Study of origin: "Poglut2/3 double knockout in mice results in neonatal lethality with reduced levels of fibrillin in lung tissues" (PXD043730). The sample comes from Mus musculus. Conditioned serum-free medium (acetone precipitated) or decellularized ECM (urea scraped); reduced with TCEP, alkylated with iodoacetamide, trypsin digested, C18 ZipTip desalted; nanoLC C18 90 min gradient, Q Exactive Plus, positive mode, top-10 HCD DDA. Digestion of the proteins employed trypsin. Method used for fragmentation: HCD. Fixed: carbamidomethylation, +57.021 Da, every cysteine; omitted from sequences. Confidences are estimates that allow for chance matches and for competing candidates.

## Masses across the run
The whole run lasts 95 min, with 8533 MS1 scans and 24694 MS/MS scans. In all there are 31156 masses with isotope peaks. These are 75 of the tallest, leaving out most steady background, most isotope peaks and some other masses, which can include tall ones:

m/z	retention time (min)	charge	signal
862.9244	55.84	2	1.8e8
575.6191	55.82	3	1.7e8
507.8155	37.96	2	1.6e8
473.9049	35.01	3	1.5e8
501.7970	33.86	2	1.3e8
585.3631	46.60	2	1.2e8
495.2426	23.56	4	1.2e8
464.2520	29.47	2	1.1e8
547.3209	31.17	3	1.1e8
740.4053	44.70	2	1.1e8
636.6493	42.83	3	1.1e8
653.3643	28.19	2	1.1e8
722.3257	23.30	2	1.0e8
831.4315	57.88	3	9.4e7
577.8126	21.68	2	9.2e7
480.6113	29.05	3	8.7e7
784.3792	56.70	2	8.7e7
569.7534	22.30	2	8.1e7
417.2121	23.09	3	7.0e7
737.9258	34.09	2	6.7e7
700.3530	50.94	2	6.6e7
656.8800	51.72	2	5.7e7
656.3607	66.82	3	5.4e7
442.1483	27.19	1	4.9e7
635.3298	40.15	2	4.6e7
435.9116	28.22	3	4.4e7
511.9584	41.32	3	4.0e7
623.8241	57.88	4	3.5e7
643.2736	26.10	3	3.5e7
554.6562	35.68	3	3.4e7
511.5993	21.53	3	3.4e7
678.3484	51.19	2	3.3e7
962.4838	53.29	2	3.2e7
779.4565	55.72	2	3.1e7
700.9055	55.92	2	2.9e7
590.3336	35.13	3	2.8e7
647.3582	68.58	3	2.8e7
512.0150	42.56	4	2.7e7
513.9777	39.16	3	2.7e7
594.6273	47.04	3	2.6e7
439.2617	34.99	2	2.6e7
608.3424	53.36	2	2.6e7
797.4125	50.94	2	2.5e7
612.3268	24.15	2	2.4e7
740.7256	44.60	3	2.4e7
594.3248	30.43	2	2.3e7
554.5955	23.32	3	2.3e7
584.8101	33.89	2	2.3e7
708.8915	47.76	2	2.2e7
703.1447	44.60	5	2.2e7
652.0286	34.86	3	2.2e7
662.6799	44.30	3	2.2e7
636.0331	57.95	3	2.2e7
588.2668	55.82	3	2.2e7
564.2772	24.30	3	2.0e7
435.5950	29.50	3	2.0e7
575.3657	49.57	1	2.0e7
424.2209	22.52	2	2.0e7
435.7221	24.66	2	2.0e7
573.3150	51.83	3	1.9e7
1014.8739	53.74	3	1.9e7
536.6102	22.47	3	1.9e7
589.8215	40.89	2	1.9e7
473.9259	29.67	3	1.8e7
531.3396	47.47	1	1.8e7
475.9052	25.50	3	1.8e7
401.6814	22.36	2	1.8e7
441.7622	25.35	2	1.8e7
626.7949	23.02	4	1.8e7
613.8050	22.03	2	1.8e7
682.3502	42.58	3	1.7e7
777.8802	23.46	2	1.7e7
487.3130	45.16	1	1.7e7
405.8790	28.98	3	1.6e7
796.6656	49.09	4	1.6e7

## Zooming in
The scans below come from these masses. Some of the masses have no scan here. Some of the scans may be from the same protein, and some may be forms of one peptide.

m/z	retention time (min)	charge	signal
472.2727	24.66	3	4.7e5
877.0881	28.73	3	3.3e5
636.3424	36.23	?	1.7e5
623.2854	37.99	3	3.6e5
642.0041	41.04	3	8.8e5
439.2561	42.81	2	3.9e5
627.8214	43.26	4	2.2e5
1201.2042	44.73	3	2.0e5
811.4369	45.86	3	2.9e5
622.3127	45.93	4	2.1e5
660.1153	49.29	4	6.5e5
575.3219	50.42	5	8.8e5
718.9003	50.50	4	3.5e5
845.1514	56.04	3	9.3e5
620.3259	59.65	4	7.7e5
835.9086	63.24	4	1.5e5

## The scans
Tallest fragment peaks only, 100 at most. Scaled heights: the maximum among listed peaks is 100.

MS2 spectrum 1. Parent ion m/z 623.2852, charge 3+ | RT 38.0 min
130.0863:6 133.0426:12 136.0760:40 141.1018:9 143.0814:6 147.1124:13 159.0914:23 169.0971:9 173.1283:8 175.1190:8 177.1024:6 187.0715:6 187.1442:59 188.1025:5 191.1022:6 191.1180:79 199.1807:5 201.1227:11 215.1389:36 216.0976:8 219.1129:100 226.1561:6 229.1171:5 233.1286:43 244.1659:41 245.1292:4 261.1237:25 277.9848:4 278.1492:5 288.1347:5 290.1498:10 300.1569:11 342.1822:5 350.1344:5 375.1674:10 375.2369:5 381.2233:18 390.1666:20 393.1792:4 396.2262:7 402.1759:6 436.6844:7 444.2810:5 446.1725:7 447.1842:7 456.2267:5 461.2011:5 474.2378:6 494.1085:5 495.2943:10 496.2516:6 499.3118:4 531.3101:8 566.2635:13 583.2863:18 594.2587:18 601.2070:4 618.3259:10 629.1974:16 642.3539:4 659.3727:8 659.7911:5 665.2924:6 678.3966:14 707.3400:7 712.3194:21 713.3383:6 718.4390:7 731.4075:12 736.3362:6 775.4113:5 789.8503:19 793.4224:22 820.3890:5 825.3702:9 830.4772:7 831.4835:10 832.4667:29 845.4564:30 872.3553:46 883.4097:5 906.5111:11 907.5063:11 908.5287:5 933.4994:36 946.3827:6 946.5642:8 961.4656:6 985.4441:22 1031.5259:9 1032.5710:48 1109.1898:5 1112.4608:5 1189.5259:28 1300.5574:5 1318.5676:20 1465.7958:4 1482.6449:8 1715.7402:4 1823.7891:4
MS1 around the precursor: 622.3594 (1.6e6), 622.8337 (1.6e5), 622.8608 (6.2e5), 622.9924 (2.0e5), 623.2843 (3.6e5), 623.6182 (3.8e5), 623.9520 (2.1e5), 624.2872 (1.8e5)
Marked peaks:
y1 147.1124
y2 244.1659
y3 381.2233
y3++ 191.1180
y4 496.2516
y5 583.2863
y6 712.3194
y7 872.3553
y7++ 436.6844
y8 985.4441
y10 1189.5259
y11 1318.5676
y11++ 659.7911
y13++ 789.8503
y14++ 825.3702
b2 219.1129
b3 290.1498
b7 736.3362
b8 883.4097
y1-NH3 130.0863
y2-H2O 226.1561
y5-NH3 566.2635
y11-H2O 1300.5574
int(YEG) 350.1344
int(PYE) 390.1666
int(APYE) 461.2011
int(PYEGF) 594.2587
int(PYEGFI) 707.3400
Imm-C(cam) 133.0426
Imm-Y 136.0760
Ranked matches:
1. FAAPYEGFICESDHPK	firm
Probably mixed in: TIVTTLQDSIR [z=2] - y1 175.1190, b2 215.1389, y3 375.2369, y5 618.3259, y6 731.4075, y8 933.4994, y9 1032.5710

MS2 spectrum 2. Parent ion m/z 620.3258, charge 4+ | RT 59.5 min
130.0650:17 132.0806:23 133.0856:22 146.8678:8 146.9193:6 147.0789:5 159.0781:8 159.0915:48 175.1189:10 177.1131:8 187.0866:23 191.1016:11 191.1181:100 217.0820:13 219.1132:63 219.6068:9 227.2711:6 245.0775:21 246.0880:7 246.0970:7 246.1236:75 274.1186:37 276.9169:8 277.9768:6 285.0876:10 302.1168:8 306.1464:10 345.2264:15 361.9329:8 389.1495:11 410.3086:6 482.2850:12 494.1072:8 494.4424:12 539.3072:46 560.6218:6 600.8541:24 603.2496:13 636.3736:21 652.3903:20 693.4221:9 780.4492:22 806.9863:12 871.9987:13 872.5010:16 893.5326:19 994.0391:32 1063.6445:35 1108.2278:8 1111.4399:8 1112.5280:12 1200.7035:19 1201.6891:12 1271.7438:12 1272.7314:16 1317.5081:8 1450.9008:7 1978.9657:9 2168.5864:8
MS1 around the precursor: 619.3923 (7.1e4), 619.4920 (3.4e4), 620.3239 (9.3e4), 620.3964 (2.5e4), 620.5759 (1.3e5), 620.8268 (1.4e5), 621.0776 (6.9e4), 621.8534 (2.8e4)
Marked peaks:
y1 175.1189
y3 345.2264
y4 482.2850
y5 539.3072
y6 652.3903
y7 780.4492
y8 893.5326
y10 1063.6445
y11 1200.7035
y11++ 600.8541
y12 1271.7438
y12++ 636.3736
y16++ 871.9987
y18++ 994.0391
b2 219.1132
b3 306.1464
a2 191.1181
int(AS) 159.0781
int(DE-CO) 217.0820
int(DE) 245.0775
int(SW-CO) 246.1236
int(SW) 274.1186
int(WD) 302.1168
int(SWD) 389.1495
Imm-W 159.0915
y16++ isotope 872.5010
Ranked matches:
1. FASWDEMNLLAHGLLQLGHGLR	firm

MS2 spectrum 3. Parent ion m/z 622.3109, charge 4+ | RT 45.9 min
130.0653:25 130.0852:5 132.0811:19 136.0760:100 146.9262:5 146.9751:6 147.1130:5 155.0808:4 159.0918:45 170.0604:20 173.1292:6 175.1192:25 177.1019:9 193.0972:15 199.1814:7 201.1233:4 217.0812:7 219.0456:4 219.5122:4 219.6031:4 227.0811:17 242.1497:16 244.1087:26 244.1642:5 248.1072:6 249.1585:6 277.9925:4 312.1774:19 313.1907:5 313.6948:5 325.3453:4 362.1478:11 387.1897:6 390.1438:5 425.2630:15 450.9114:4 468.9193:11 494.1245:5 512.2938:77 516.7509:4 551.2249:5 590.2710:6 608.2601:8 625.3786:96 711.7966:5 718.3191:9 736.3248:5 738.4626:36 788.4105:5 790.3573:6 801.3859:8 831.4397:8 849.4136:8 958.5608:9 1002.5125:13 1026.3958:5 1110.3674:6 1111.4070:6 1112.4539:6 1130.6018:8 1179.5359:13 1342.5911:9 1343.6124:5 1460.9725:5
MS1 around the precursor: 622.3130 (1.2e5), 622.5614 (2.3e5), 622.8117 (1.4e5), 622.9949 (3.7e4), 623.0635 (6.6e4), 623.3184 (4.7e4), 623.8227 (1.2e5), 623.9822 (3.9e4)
Marked peaks:
y1 175.1192
y2 312.1774
y3 425.2630
y4 512.2938
y5 625.3786
y5++ 313.1907
y6 738.4626
y10 1130.6018
b2 244.1087
int(PG) 155.0808
int(LS-CO) 173.1292
int(LS) 201.1233
int(LTGD) 387.1897
Imm-Y 136.0760
Imm-W 159.0918
Ranked matches:
1. WGYPGEEHSVLTGDGYILSIHR	good

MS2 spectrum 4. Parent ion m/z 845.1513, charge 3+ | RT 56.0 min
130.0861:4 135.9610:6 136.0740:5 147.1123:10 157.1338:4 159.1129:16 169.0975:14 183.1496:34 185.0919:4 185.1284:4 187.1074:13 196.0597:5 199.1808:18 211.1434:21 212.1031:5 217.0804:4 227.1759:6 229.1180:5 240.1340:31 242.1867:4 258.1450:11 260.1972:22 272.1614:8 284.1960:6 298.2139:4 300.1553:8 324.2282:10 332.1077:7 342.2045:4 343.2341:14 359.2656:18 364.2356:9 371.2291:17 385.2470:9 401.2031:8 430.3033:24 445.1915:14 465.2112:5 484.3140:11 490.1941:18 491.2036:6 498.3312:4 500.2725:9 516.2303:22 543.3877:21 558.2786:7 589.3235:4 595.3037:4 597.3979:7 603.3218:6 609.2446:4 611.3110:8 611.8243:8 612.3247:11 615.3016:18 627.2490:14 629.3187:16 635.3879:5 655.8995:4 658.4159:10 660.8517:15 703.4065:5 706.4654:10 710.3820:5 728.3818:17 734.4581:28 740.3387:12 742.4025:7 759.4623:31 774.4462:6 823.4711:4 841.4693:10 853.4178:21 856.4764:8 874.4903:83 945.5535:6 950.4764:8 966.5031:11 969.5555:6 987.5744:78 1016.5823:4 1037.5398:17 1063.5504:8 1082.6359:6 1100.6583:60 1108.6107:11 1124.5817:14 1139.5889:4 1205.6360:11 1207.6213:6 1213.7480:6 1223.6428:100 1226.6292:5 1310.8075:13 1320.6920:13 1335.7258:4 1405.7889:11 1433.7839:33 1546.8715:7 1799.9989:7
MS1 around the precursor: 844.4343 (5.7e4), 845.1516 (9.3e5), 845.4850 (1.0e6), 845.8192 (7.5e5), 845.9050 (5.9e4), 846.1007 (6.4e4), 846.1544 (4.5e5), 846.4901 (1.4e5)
Marked peaks:
y1 147.1123
y2 260.1972
y3 359.2656
y4 430.3033
y5 543.3877
y6 658.4159
y7 759.4623
y8 874.4903
y9 987.5744
y10 1100.6583
y11 1213.7480
y12++ 655.8995
b2 187.1074
b3 258.1450
b4 371.2291
b5 484.3140
b6 597.3979
b7 734.4581
b9 945.5535
b10 1108.6107
b11 1223.6428
b11++ 612.3247
b12 1320.6920
b12++ 660.8517
b13 1433.7839
b14 1546.8715
y1-NH3 130.0861
y2-H2O 242.1867
y8-H2O 856.4764
y9-H2O 969.5555
b2-H2O 169.0975
b3-H2O 240.1340
b11-H2O 1205.6360
b11-H2O++ 603.3218
a2 159.1129
a4 343.2341
a7 706.4654
a13 1405.7889
int(AI-CO) 157.1338
int(PI-CO) 183.1496
int(AI) 185.1284
int(II-CO) 199.1808
int(PI) 211.1434
int(PN) 212.1031
int(DT) 217.0804
int(II) 227.1759
int(LD) 229.1180
int(SAI) 272.1614
int(IAV) 284.1960
int(AII) 298.2139
int(DIA) 300.1553
int(PIL) 324.2282
int(DTD) 332.1077
int(LLD) 342.2045
int(ILH) 364.2356
int(SAII) 385.2470
int(TDIA) 401.2031
int(LDTD) 445.1915
int(PNYD) 490.1941
Imm-Y 136.0740
Ranked matches:
1. VSAIILHPNYDPILLDTDIAVLK	firm

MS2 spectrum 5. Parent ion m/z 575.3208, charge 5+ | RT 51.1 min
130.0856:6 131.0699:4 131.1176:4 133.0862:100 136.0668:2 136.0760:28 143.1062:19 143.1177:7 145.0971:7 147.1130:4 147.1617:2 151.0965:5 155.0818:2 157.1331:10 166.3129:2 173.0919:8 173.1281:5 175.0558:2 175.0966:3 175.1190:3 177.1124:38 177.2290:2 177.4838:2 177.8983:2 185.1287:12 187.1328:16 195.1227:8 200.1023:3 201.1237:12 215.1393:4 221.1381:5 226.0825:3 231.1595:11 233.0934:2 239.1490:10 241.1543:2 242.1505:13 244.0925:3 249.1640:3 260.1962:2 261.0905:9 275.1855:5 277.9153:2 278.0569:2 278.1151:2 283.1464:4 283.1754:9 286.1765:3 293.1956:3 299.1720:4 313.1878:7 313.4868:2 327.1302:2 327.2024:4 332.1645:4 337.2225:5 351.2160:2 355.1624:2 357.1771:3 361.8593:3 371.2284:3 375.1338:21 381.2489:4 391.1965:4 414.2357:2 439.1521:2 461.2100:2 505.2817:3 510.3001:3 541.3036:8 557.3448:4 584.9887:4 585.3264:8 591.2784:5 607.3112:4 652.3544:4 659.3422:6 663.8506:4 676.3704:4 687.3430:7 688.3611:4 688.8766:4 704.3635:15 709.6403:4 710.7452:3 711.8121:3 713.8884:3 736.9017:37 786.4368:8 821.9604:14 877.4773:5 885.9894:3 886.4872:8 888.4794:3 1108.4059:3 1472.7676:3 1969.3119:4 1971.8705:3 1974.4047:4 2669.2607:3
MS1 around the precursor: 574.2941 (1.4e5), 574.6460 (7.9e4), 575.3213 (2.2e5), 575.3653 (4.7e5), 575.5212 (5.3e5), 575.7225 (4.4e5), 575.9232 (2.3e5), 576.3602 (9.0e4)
Marked peaks:
y1 147.1130
y2 260.1962
y4 505.2817
y5 652.3544
y7 888.4794
y12++ 736.9017
y13++ 786.4368
y14++ 821.9604
y15++ 885.9894
b2 185.1287
b5 541.3036
b6 704.3635
y1-NH3 130.0856
y15-NH3++ 877.4773
b6-NH3 687.3430
a2 157.1331
a6 676.3704
int(ITA) 286.1765
int(QAV) 299.1720
int(ALQ) 313.1878
int(PPR) 351.2160
int(LEN) 357.1771
int(NYI) 391.1965
int(TALQ) 414.2357
int(PPRPH) 585.3264
Imm-Y 136.0760
Ranked matches:
1. LALENYITALQAVPPRPHHVFNMLK	firm

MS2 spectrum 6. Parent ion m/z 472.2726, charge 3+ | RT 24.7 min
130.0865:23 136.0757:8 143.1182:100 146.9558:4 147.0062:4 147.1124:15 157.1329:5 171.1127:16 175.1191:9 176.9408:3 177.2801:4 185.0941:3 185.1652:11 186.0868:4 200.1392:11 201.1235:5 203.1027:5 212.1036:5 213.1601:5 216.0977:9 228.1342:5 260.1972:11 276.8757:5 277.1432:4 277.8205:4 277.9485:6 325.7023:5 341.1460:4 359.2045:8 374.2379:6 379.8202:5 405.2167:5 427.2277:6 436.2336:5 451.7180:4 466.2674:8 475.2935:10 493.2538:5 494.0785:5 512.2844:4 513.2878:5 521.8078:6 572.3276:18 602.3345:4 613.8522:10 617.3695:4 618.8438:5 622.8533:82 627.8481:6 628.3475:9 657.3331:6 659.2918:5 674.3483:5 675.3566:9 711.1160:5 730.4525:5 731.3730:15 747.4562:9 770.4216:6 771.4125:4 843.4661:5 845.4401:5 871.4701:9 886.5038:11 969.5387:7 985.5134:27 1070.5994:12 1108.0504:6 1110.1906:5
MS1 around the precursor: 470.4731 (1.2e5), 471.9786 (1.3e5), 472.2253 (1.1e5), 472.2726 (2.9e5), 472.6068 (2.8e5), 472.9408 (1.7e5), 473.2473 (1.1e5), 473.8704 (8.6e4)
Marked peaks:
y1 147.1124
y2 260.1972
y3 374.2379
y4 475.2935
y9 886.5038
y10++ 521.8078
y11++ 572.3276
y12++ 622.8533
b2 171.1127
b8 770.4216
y1-NH3 130.0865
y10-NH3++ 513.2878
y12-H2O++ 613.8522
b5-NH3 512.2844
b9-H2O++ 405.2167
a2 143.1182
p-H2O+++ 466.2674
int(TT-H2O) 185.0941
int(NI-CO) 200.1392
int(TT) 203.1027
int(TN) 216.0977
int(NI) 228.1342
int(TTR) 359.2045
Ranked matches:
1. GLTTRPGSGLTNIK	firm

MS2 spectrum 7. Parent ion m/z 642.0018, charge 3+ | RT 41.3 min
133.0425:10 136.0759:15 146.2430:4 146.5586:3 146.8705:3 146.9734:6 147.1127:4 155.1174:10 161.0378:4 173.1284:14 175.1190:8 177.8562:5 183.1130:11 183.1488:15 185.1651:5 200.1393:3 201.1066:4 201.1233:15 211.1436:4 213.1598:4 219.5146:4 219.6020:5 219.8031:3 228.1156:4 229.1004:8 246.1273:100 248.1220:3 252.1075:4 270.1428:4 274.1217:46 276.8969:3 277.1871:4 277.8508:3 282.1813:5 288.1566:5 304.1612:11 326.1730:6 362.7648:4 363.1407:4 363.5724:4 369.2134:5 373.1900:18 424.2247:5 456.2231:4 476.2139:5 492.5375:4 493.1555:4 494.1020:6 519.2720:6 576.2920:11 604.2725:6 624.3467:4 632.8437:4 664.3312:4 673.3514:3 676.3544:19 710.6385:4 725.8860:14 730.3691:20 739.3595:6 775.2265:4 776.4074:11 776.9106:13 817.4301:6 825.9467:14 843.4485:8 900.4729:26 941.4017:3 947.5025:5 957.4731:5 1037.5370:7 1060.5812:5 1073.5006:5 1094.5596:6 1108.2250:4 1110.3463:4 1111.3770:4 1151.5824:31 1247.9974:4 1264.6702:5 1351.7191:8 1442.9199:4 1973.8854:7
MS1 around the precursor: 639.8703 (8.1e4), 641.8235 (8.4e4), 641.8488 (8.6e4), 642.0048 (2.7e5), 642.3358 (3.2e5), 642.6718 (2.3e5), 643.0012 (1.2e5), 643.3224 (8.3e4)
Marked peaks:
y1 175.1190
y6 673.3514
y7 730.3691
y8 843.4485
y9 900.4729
y10 1037.5370
y10++ 519.2720
y11 1094.5596
y12 1151.5824
y12++ 576.2920
y13 1264.6702
y13++ 632.8437
y14 1351.7191
y14++ 676.3544
y15++ 725.8860
y16++ 776.4074
y17++ 825.9467
b2 274.1217
b3 373.1900
y17-NH3++ 817.4301
b4-H2O 456.2231
a1 133.0425
a2 246.1273
int(VT-CO) 173.1284
int(VT-H2O) 183.1130
int(LV-CO) 185.1651
int(VT) 201.1233
int(LV) 213.1598
int(TVS) 288.1566
y16++ isotope 776.9106
Ranked matches:
1. CLVTVSIGGHGLGACLGPR	firm

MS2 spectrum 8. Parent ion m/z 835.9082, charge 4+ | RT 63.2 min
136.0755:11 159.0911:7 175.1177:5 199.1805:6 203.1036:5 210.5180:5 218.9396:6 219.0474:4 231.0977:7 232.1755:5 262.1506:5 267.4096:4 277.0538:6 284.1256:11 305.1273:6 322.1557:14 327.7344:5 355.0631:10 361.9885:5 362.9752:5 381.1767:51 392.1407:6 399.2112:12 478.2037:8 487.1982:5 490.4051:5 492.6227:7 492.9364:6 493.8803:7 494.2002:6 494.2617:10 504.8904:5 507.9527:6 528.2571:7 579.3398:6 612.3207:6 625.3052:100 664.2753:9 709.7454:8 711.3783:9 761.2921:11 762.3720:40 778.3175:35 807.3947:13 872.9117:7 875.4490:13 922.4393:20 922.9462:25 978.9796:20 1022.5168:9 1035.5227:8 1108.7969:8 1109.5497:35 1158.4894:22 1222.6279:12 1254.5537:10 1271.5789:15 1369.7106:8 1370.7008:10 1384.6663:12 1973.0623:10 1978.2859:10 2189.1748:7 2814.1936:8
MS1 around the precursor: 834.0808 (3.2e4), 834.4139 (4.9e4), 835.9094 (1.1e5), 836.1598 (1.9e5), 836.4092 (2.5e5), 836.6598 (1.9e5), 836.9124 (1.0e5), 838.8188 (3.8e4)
Marked peaks:
y1 175.1177
y2 262.1506
y3 399.2112
y4 528.2571
y5 625.3052
y6 762.3720
y7 875.4490
y8 1022.5168
y9 1109.5497
y10 1222.6279
y11 1369.7106
y13++ 807.3947
y15++ 922.4393
y16++ 978.9796
y17++ 1035.5227
b3 478.2037
b5 664.2753
b6 778.3175
b10 1158.4894
b11 1271.5789
b12 1384.6663
b6-NH3 761.2921
b11-NH3 1254.5537
a2 322.1557
int(TE-CO) 203.1036
int(TE) 231.0977
int(PAD) 284.1256
int(PPAD) 381.1767
int(PPADL) 494.2617
Imm-Y 136.0755
Imm-W 159.0911
y15++ isotope 922.9462
Ranked matches:
1. WYQADNPPADLLLTEDEFLSFLHPEHSR	firm

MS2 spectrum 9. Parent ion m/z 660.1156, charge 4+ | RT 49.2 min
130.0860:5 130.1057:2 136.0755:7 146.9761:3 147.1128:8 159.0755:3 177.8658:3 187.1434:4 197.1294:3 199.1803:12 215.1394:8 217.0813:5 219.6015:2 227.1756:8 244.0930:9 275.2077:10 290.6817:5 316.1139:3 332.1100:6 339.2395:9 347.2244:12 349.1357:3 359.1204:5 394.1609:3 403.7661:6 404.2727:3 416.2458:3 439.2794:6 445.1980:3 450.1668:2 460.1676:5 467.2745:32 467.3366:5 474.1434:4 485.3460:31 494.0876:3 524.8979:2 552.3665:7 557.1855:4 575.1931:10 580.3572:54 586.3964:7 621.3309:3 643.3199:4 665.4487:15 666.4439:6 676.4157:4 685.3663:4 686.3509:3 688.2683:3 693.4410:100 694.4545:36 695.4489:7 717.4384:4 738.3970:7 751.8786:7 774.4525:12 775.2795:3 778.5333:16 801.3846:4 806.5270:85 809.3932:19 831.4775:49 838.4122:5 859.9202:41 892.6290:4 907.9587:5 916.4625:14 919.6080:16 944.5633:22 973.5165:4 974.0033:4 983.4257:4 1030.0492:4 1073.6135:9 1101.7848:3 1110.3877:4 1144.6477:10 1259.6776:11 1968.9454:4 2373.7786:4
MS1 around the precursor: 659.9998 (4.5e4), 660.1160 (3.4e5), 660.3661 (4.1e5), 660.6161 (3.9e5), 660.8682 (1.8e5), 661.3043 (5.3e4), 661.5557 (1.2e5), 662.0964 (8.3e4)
Marked peaks:
y1 147.1128
y2 275.2077
y4 485.3460
y5 586.3964
y6 717.4384
y7 774.4525
y8 831.4775
y8++ 416.2458
y9 944.5633
y10 1073.6135
y11 1144.6477
y12 1259.6776
y14++ 751.8786
y15++ 809.3932
y16++ 859.9202
y17++ 916.4625
b4 467.2745
b5 580.3572
b5++ 290.6817
b6 693.4410
b6++ 347.2244
b7 806.5270
b7++ 403.7661
b8 919.6080
y1-NH3 130.0860
y4-H2O 467.3366
y12-H2O++ 621.3309
y13-H2O++ 685.3663
y17-NH3++ 907.9587
b6-NH3 676.4157
b13-H2O++ 738.3970
a4 439.2794
a5 552.3665
a6 665.4487
a7 778.5333
int(LT-CO) 187.1434
int(LT-H2O) 197.1294
int(LL-CO) 199.1803
int(LT) 215.1394
int(TD) 217.0813
int(LL) 227.1756
int(DQ) 244.0930
int(DAE) 316.1139
int(TDD) 332.1100
int(PLK) 339.2395
int(DDQ) 359.1204
int(TDDQ) 460.1676
Ranked matches:
1. RPNVLLLLTDDQDAELGGMTPLKK	firm

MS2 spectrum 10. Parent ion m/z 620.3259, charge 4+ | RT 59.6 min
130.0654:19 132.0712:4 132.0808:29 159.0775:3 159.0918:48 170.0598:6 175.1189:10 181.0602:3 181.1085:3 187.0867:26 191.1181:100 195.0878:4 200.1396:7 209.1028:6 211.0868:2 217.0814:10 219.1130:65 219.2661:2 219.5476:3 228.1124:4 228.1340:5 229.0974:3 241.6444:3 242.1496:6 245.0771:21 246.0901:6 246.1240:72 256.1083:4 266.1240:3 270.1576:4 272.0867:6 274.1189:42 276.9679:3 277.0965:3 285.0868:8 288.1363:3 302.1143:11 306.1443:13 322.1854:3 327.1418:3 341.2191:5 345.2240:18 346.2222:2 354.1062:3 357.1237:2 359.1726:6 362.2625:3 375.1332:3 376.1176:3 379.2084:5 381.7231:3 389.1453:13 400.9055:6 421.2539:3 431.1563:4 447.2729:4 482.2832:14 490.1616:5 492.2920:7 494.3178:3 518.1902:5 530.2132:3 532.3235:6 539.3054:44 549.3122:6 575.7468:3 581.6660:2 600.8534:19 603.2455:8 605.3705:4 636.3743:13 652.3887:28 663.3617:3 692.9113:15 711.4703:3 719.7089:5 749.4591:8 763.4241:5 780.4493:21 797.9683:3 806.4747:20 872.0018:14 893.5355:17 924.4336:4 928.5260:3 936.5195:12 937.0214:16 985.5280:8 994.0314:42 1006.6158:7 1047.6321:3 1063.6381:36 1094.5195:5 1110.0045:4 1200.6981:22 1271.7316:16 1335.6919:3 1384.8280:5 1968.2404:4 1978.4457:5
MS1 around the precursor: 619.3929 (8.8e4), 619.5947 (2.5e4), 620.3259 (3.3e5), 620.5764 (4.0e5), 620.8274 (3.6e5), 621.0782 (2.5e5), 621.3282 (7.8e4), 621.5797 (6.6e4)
Same precursor as scan 2 and at about the same time. The peaks in common include scan 2's y8, y10, y11, y11++, y12, y12++, y16++ and y18++.
Marked peaks:
y1 175.1189
y3 345.2240
y4 482.2832
y4++ 241.6444
y5 539.3054
y5++ 270.1576
y6 652.3887
y7 780.4493
y8 893.5355
y8++ 447.2729
y9 1006.6158
y10 1063.6381
y10++ 532.3235
y11 1200.6981
y11++ 600.8534
y11+++ 400.9055
y12 1271.7316
y12++ 636.3743
y13 1384.8280
y13++ 692.9113
y14++ 749.4591
y15++ 806.4747
y16++ 872.0018
y16+++ 581.6660
y17++ 936.5195
y18++ 994.0314
b2 219.1130
b3 306.1443
y7-NH3 763.4241
y15-NH3++ 797.9683
y18-NH3++ 985.5280
b3-H2O 288.1363
a2 191.1181
int(AS) 159.0775
int(AH-CO) 181.1085
int(HG) 195.0878
int(NL-CO) 200.1396
int(AH) 209.1028
int(DE-CO) 217.0814
int(NL) 228.1340
int(LQ) 242.1496
int(DE) 245.0771
int(MN) 246.0901
int(SW-CO) 246.1240
int(SW-H2O) 256.1083
int(AHG) 266.1240
int(SW) 274.1189
int(WD) 302.1143
int(LAH) 322.1854
int(NLL) 341.2191
int(EMN-H2O) 357.1237
int(MNL) 359.1726
int(EMN) 375.1332
int(DEM) 376.1176
int(LAHG) 379.2084
int(SWD) 389.1453
int(HGLL) 421.2539
int(WDE) 431.1563
int(DEMN) 490.1616
int(SWDE) 518.1902
Imm-W 159.0918
y17++ isotope 937.0214
Ranked matches:
1. FASWDEMNLLAHGLLQLGHGLR	firm

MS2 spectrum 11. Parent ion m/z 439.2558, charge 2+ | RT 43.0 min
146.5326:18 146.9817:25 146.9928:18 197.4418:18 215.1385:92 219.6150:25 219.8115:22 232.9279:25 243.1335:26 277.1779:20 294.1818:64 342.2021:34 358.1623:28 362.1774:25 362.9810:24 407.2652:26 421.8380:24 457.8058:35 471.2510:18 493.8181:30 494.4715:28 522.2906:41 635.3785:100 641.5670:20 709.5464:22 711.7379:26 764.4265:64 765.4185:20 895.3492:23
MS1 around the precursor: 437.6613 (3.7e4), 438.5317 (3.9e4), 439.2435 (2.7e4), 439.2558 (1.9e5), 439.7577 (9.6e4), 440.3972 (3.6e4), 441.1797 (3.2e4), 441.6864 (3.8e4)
Marked peaks:
y2 294.1818
y3 407.2652
y4 522.2906
y5 635.3785
y6 764.4265
b2 243.1335
b4 471.2510
a2 215.1385
int(IDL) 342.2021
int(EID) 358.1623
Ranked matches:
1. LEIDLFK	firm

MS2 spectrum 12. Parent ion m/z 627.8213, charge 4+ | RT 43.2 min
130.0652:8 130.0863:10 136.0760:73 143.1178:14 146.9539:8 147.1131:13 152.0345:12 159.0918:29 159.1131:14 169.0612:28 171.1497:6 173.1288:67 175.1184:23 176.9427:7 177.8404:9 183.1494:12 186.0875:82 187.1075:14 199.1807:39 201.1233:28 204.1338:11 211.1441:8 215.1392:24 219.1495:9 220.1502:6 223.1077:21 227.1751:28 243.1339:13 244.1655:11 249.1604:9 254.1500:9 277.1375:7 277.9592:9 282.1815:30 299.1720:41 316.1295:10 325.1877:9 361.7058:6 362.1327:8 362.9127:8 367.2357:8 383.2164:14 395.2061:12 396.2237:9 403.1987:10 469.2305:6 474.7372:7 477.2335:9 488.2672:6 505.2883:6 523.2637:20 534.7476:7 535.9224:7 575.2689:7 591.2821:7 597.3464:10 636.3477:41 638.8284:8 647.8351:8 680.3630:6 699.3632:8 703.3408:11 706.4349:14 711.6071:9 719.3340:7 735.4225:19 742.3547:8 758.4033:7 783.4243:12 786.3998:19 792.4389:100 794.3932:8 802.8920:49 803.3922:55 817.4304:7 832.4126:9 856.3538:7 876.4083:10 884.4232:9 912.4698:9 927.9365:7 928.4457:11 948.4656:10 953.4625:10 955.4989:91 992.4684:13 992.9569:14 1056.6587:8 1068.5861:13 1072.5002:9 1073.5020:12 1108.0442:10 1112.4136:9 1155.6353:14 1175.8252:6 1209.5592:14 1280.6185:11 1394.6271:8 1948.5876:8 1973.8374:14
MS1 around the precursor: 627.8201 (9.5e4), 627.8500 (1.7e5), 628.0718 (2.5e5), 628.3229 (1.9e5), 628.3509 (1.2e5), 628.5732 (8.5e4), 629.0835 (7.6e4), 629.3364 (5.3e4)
Marked peaks:
y1 175.1184
y3 383.2164
y5 597.3464
y6 783.4243
y7 912.4698
y8 1072.5002
y9 1209.5592
y11 1394.6271
y13++ 802.8920
y14++ 884.4232
y15++ 927.9365
y16++ 992.4684
b2 186.0875
b3 299.1720
b2-NH3 169.0612
int(PLN) 325.1877
int(PLNA) 396.2237
Imm-Y 136.0760
Imm-W 159.0918
y13++ isotope 803.3922
y15++ isotope 928.4457
y8 isotope 1073.5020
Ranked matches:
1. GQILLESYPLNAHCEWTIHAR	firm

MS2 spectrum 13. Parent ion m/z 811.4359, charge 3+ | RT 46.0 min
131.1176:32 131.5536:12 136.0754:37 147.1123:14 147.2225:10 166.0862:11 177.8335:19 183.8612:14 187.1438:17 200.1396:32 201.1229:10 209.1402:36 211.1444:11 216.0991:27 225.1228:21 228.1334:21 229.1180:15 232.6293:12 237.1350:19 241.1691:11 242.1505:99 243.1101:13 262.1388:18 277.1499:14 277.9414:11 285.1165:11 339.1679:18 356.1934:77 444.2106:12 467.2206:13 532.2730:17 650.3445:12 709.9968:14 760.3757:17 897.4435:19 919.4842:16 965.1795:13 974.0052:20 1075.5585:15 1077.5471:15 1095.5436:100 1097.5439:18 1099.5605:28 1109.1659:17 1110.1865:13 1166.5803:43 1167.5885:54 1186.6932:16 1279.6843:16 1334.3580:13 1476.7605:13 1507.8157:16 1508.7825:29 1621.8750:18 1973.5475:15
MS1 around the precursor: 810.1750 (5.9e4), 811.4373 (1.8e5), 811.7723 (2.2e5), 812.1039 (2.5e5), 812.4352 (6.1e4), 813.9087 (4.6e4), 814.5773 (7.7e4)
Marked peaks:
y1 147.1123
y2 262.1388
y5 532.2730
y8 897.4435
y10 1095.5436
y11 1166.5803
b2 242.1505
b3 356.1934
b2-NH3 225.1228
b3-NH3 339.1679
int(NL-CO) 200.1396
int(ID-CO) 201.1229
int(QS) 216.0991
int(NL) 228.1334
int(ID) 229.1180
int(QN) 243.1101
int(SQID) 444.2106
y11 isotope 1167.5885
Ranked matches:
1. IQNLQSQIDLLAPTHLDNGVDK	good

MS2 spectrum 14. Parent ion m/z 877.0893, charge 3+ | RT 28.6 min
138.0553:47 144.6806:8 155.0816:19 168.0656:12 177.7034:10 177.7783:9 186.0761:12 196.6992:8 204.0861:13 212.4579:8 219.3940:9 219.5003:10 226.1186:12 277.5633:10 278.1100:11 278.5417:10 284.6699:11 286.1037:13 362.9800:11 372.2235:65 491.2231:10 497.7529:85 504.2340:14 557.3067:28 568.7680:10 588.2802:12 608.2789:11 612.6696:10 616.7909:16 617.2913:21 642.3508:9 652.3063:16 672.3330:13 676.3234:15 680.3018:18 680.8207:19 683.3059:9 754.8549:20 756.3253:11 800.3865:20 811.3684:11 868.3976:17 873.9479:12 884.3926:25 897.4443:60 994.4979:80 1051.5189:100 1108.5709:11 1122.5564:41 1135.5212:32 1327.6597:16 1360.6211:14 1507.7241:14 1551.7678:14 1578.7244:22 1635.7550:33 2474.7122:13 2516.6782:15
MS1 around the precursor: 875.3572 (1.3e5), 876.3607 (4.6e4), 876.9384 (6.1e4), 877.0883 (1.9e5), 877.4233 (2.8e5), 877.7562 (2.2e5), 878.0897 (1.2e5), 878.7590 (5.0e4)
Marked peaks: -
Ranked matches: none found

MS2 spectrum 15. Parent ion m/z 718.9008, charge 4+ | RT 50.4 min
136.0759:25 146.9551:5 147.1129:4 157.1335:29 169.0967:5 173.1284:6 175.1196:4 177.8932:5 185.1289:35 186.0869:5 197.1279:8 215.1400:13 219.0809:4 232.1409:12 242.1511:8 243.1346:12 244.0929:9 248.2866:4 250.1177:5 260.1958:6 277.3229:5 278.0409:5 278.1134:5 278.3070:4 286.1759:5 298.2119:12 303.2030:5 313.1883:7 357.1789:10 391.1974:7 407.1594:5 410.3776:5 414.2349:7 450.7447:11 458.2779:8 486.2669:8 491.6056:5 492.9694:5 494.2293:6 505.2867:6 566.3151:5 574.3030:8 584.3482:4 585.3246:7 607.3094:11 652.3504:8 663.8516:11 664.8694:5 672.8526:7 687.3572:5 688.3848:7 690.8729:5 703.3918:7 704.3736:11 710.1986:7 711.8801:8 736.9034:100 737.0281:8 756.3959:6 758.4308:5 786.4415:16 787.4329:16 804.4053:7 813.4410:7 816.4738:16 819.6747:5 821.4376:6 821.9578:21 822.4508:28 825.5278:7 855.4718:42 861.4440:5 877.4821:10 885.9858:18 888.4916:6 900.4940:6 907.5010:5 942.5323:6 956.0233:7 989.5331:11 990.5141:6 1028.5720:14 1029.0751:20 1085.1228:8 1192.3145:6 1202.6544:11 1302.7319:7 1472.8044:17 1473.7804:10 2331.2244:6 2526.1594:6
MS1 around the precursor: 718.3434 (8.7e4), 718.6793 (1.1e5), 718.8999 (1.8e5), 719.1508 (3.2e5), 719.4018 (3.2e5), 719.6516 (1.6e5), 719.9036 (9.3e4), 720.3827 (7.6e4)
Same neutral mass as scan 5, at another charge. Recurring here: that scan's y2, y4, y5, y7, y12++, y13++, y14++ and y15++.
Marked peaks:
y1 147.1129
y2 260.1958
y4 505.2867
y5 652.3504
y7 888.4916
y11++ 688.3848
y12 1472.8044
y12++ 736.9034
y12+++ 491.6056
y13++ 786.4415
y14++ 821.9578
y15++ 885.9858
y16++ 942.5323
y18++ 1028.5720
y19++ 1085.1228
b2 185.1289
b3 298.2119
b6 704.3736
b9 989.5331
y14-NH3++ 813.4410
y15-NH3++ 877.4821
b8-H2O 900.4940
a2 157.1335
int(VP) 197.1279
int(IT) 215.1400
int(LQ) 242.1511
int(LE) 243.1346
int(EN) 244.0929
int(NY-CO) 250.1177
int(NY) 278.1134
int(ITA) 286.1759
int(ALQ) 313.1883
int(LEN) 357.1789
int(NYI) 391.1974
int(ENY) 407.1594
int(TALQ) 414.2349
int(PPRPH) 585.3246
Imm-Y 136.0759
y18++ isotope 1029.0751
Ranked matches:
1. LALENYITALQAVPPRPHHVFNMLK	firm

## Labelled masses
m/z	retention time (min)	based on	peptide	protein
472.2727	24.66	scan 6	GLTTRPGSGLTNIK	App
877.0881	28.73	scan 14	unknown	-
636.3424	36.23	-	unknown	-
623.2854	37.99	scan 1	FAAPYEGFICESDHPK	Cdh11
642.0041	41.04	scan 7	CLVTVSIGGHGLGACLGPR	Flnc
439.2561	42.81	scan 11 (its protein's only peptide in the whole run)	LEIDLFK	Vcam1 (rests on one peptide)
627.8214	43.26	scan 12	GQILLESYPLNAHCEWTIHAR	Pamr1
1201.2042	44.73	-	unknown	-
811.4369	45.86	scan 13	IQNLQSQIDLLAPTHLDNGVDK	Angptl4
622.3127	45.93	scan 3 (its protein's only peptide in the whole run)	WGYPGEEHSVLTGDGYILSIHR	Lipa (rests on one peptide)
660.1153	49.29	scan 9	RPNVLLLLTDDQDAELGGMTPLKK	Gns
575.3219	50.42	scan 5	LALENYITALQAVPPRPHHVFNMLK	App
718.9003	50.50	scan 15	LALENYITALQAVPPRPHHVFNMLK	App
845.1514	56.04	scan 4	VSAIILHPNYDPILLDTDIAVLK	Pamr1
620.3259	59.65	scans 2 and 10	FASWDEMNLLAHGLLQLGHGLR	Angptl4
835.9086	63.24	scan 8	WYQADNPPADLLLTEDEFLSFLHPEHSR	Sdf4

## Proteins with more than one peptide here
- Scans 2, 10 and 13: 2 peptides of Angiopoietin-related protein 4 (Angptl4, Q9Z1P8). These scans cover residues 35-56 and 141-162 of its 410 residues.
- Scans 4 and 12: 2 peptides of Inactive serine protease PAMR1 (Pamr1, Q8BU25). These scans cover residues 137-157 and 543-565 of its 720 residues.
- Scans 5, 6 and 15: 2 peptides of Amyloid-beta precursor protein (App, P12023). These scans cover residues 471-495 and 649-662 of its 770 residues.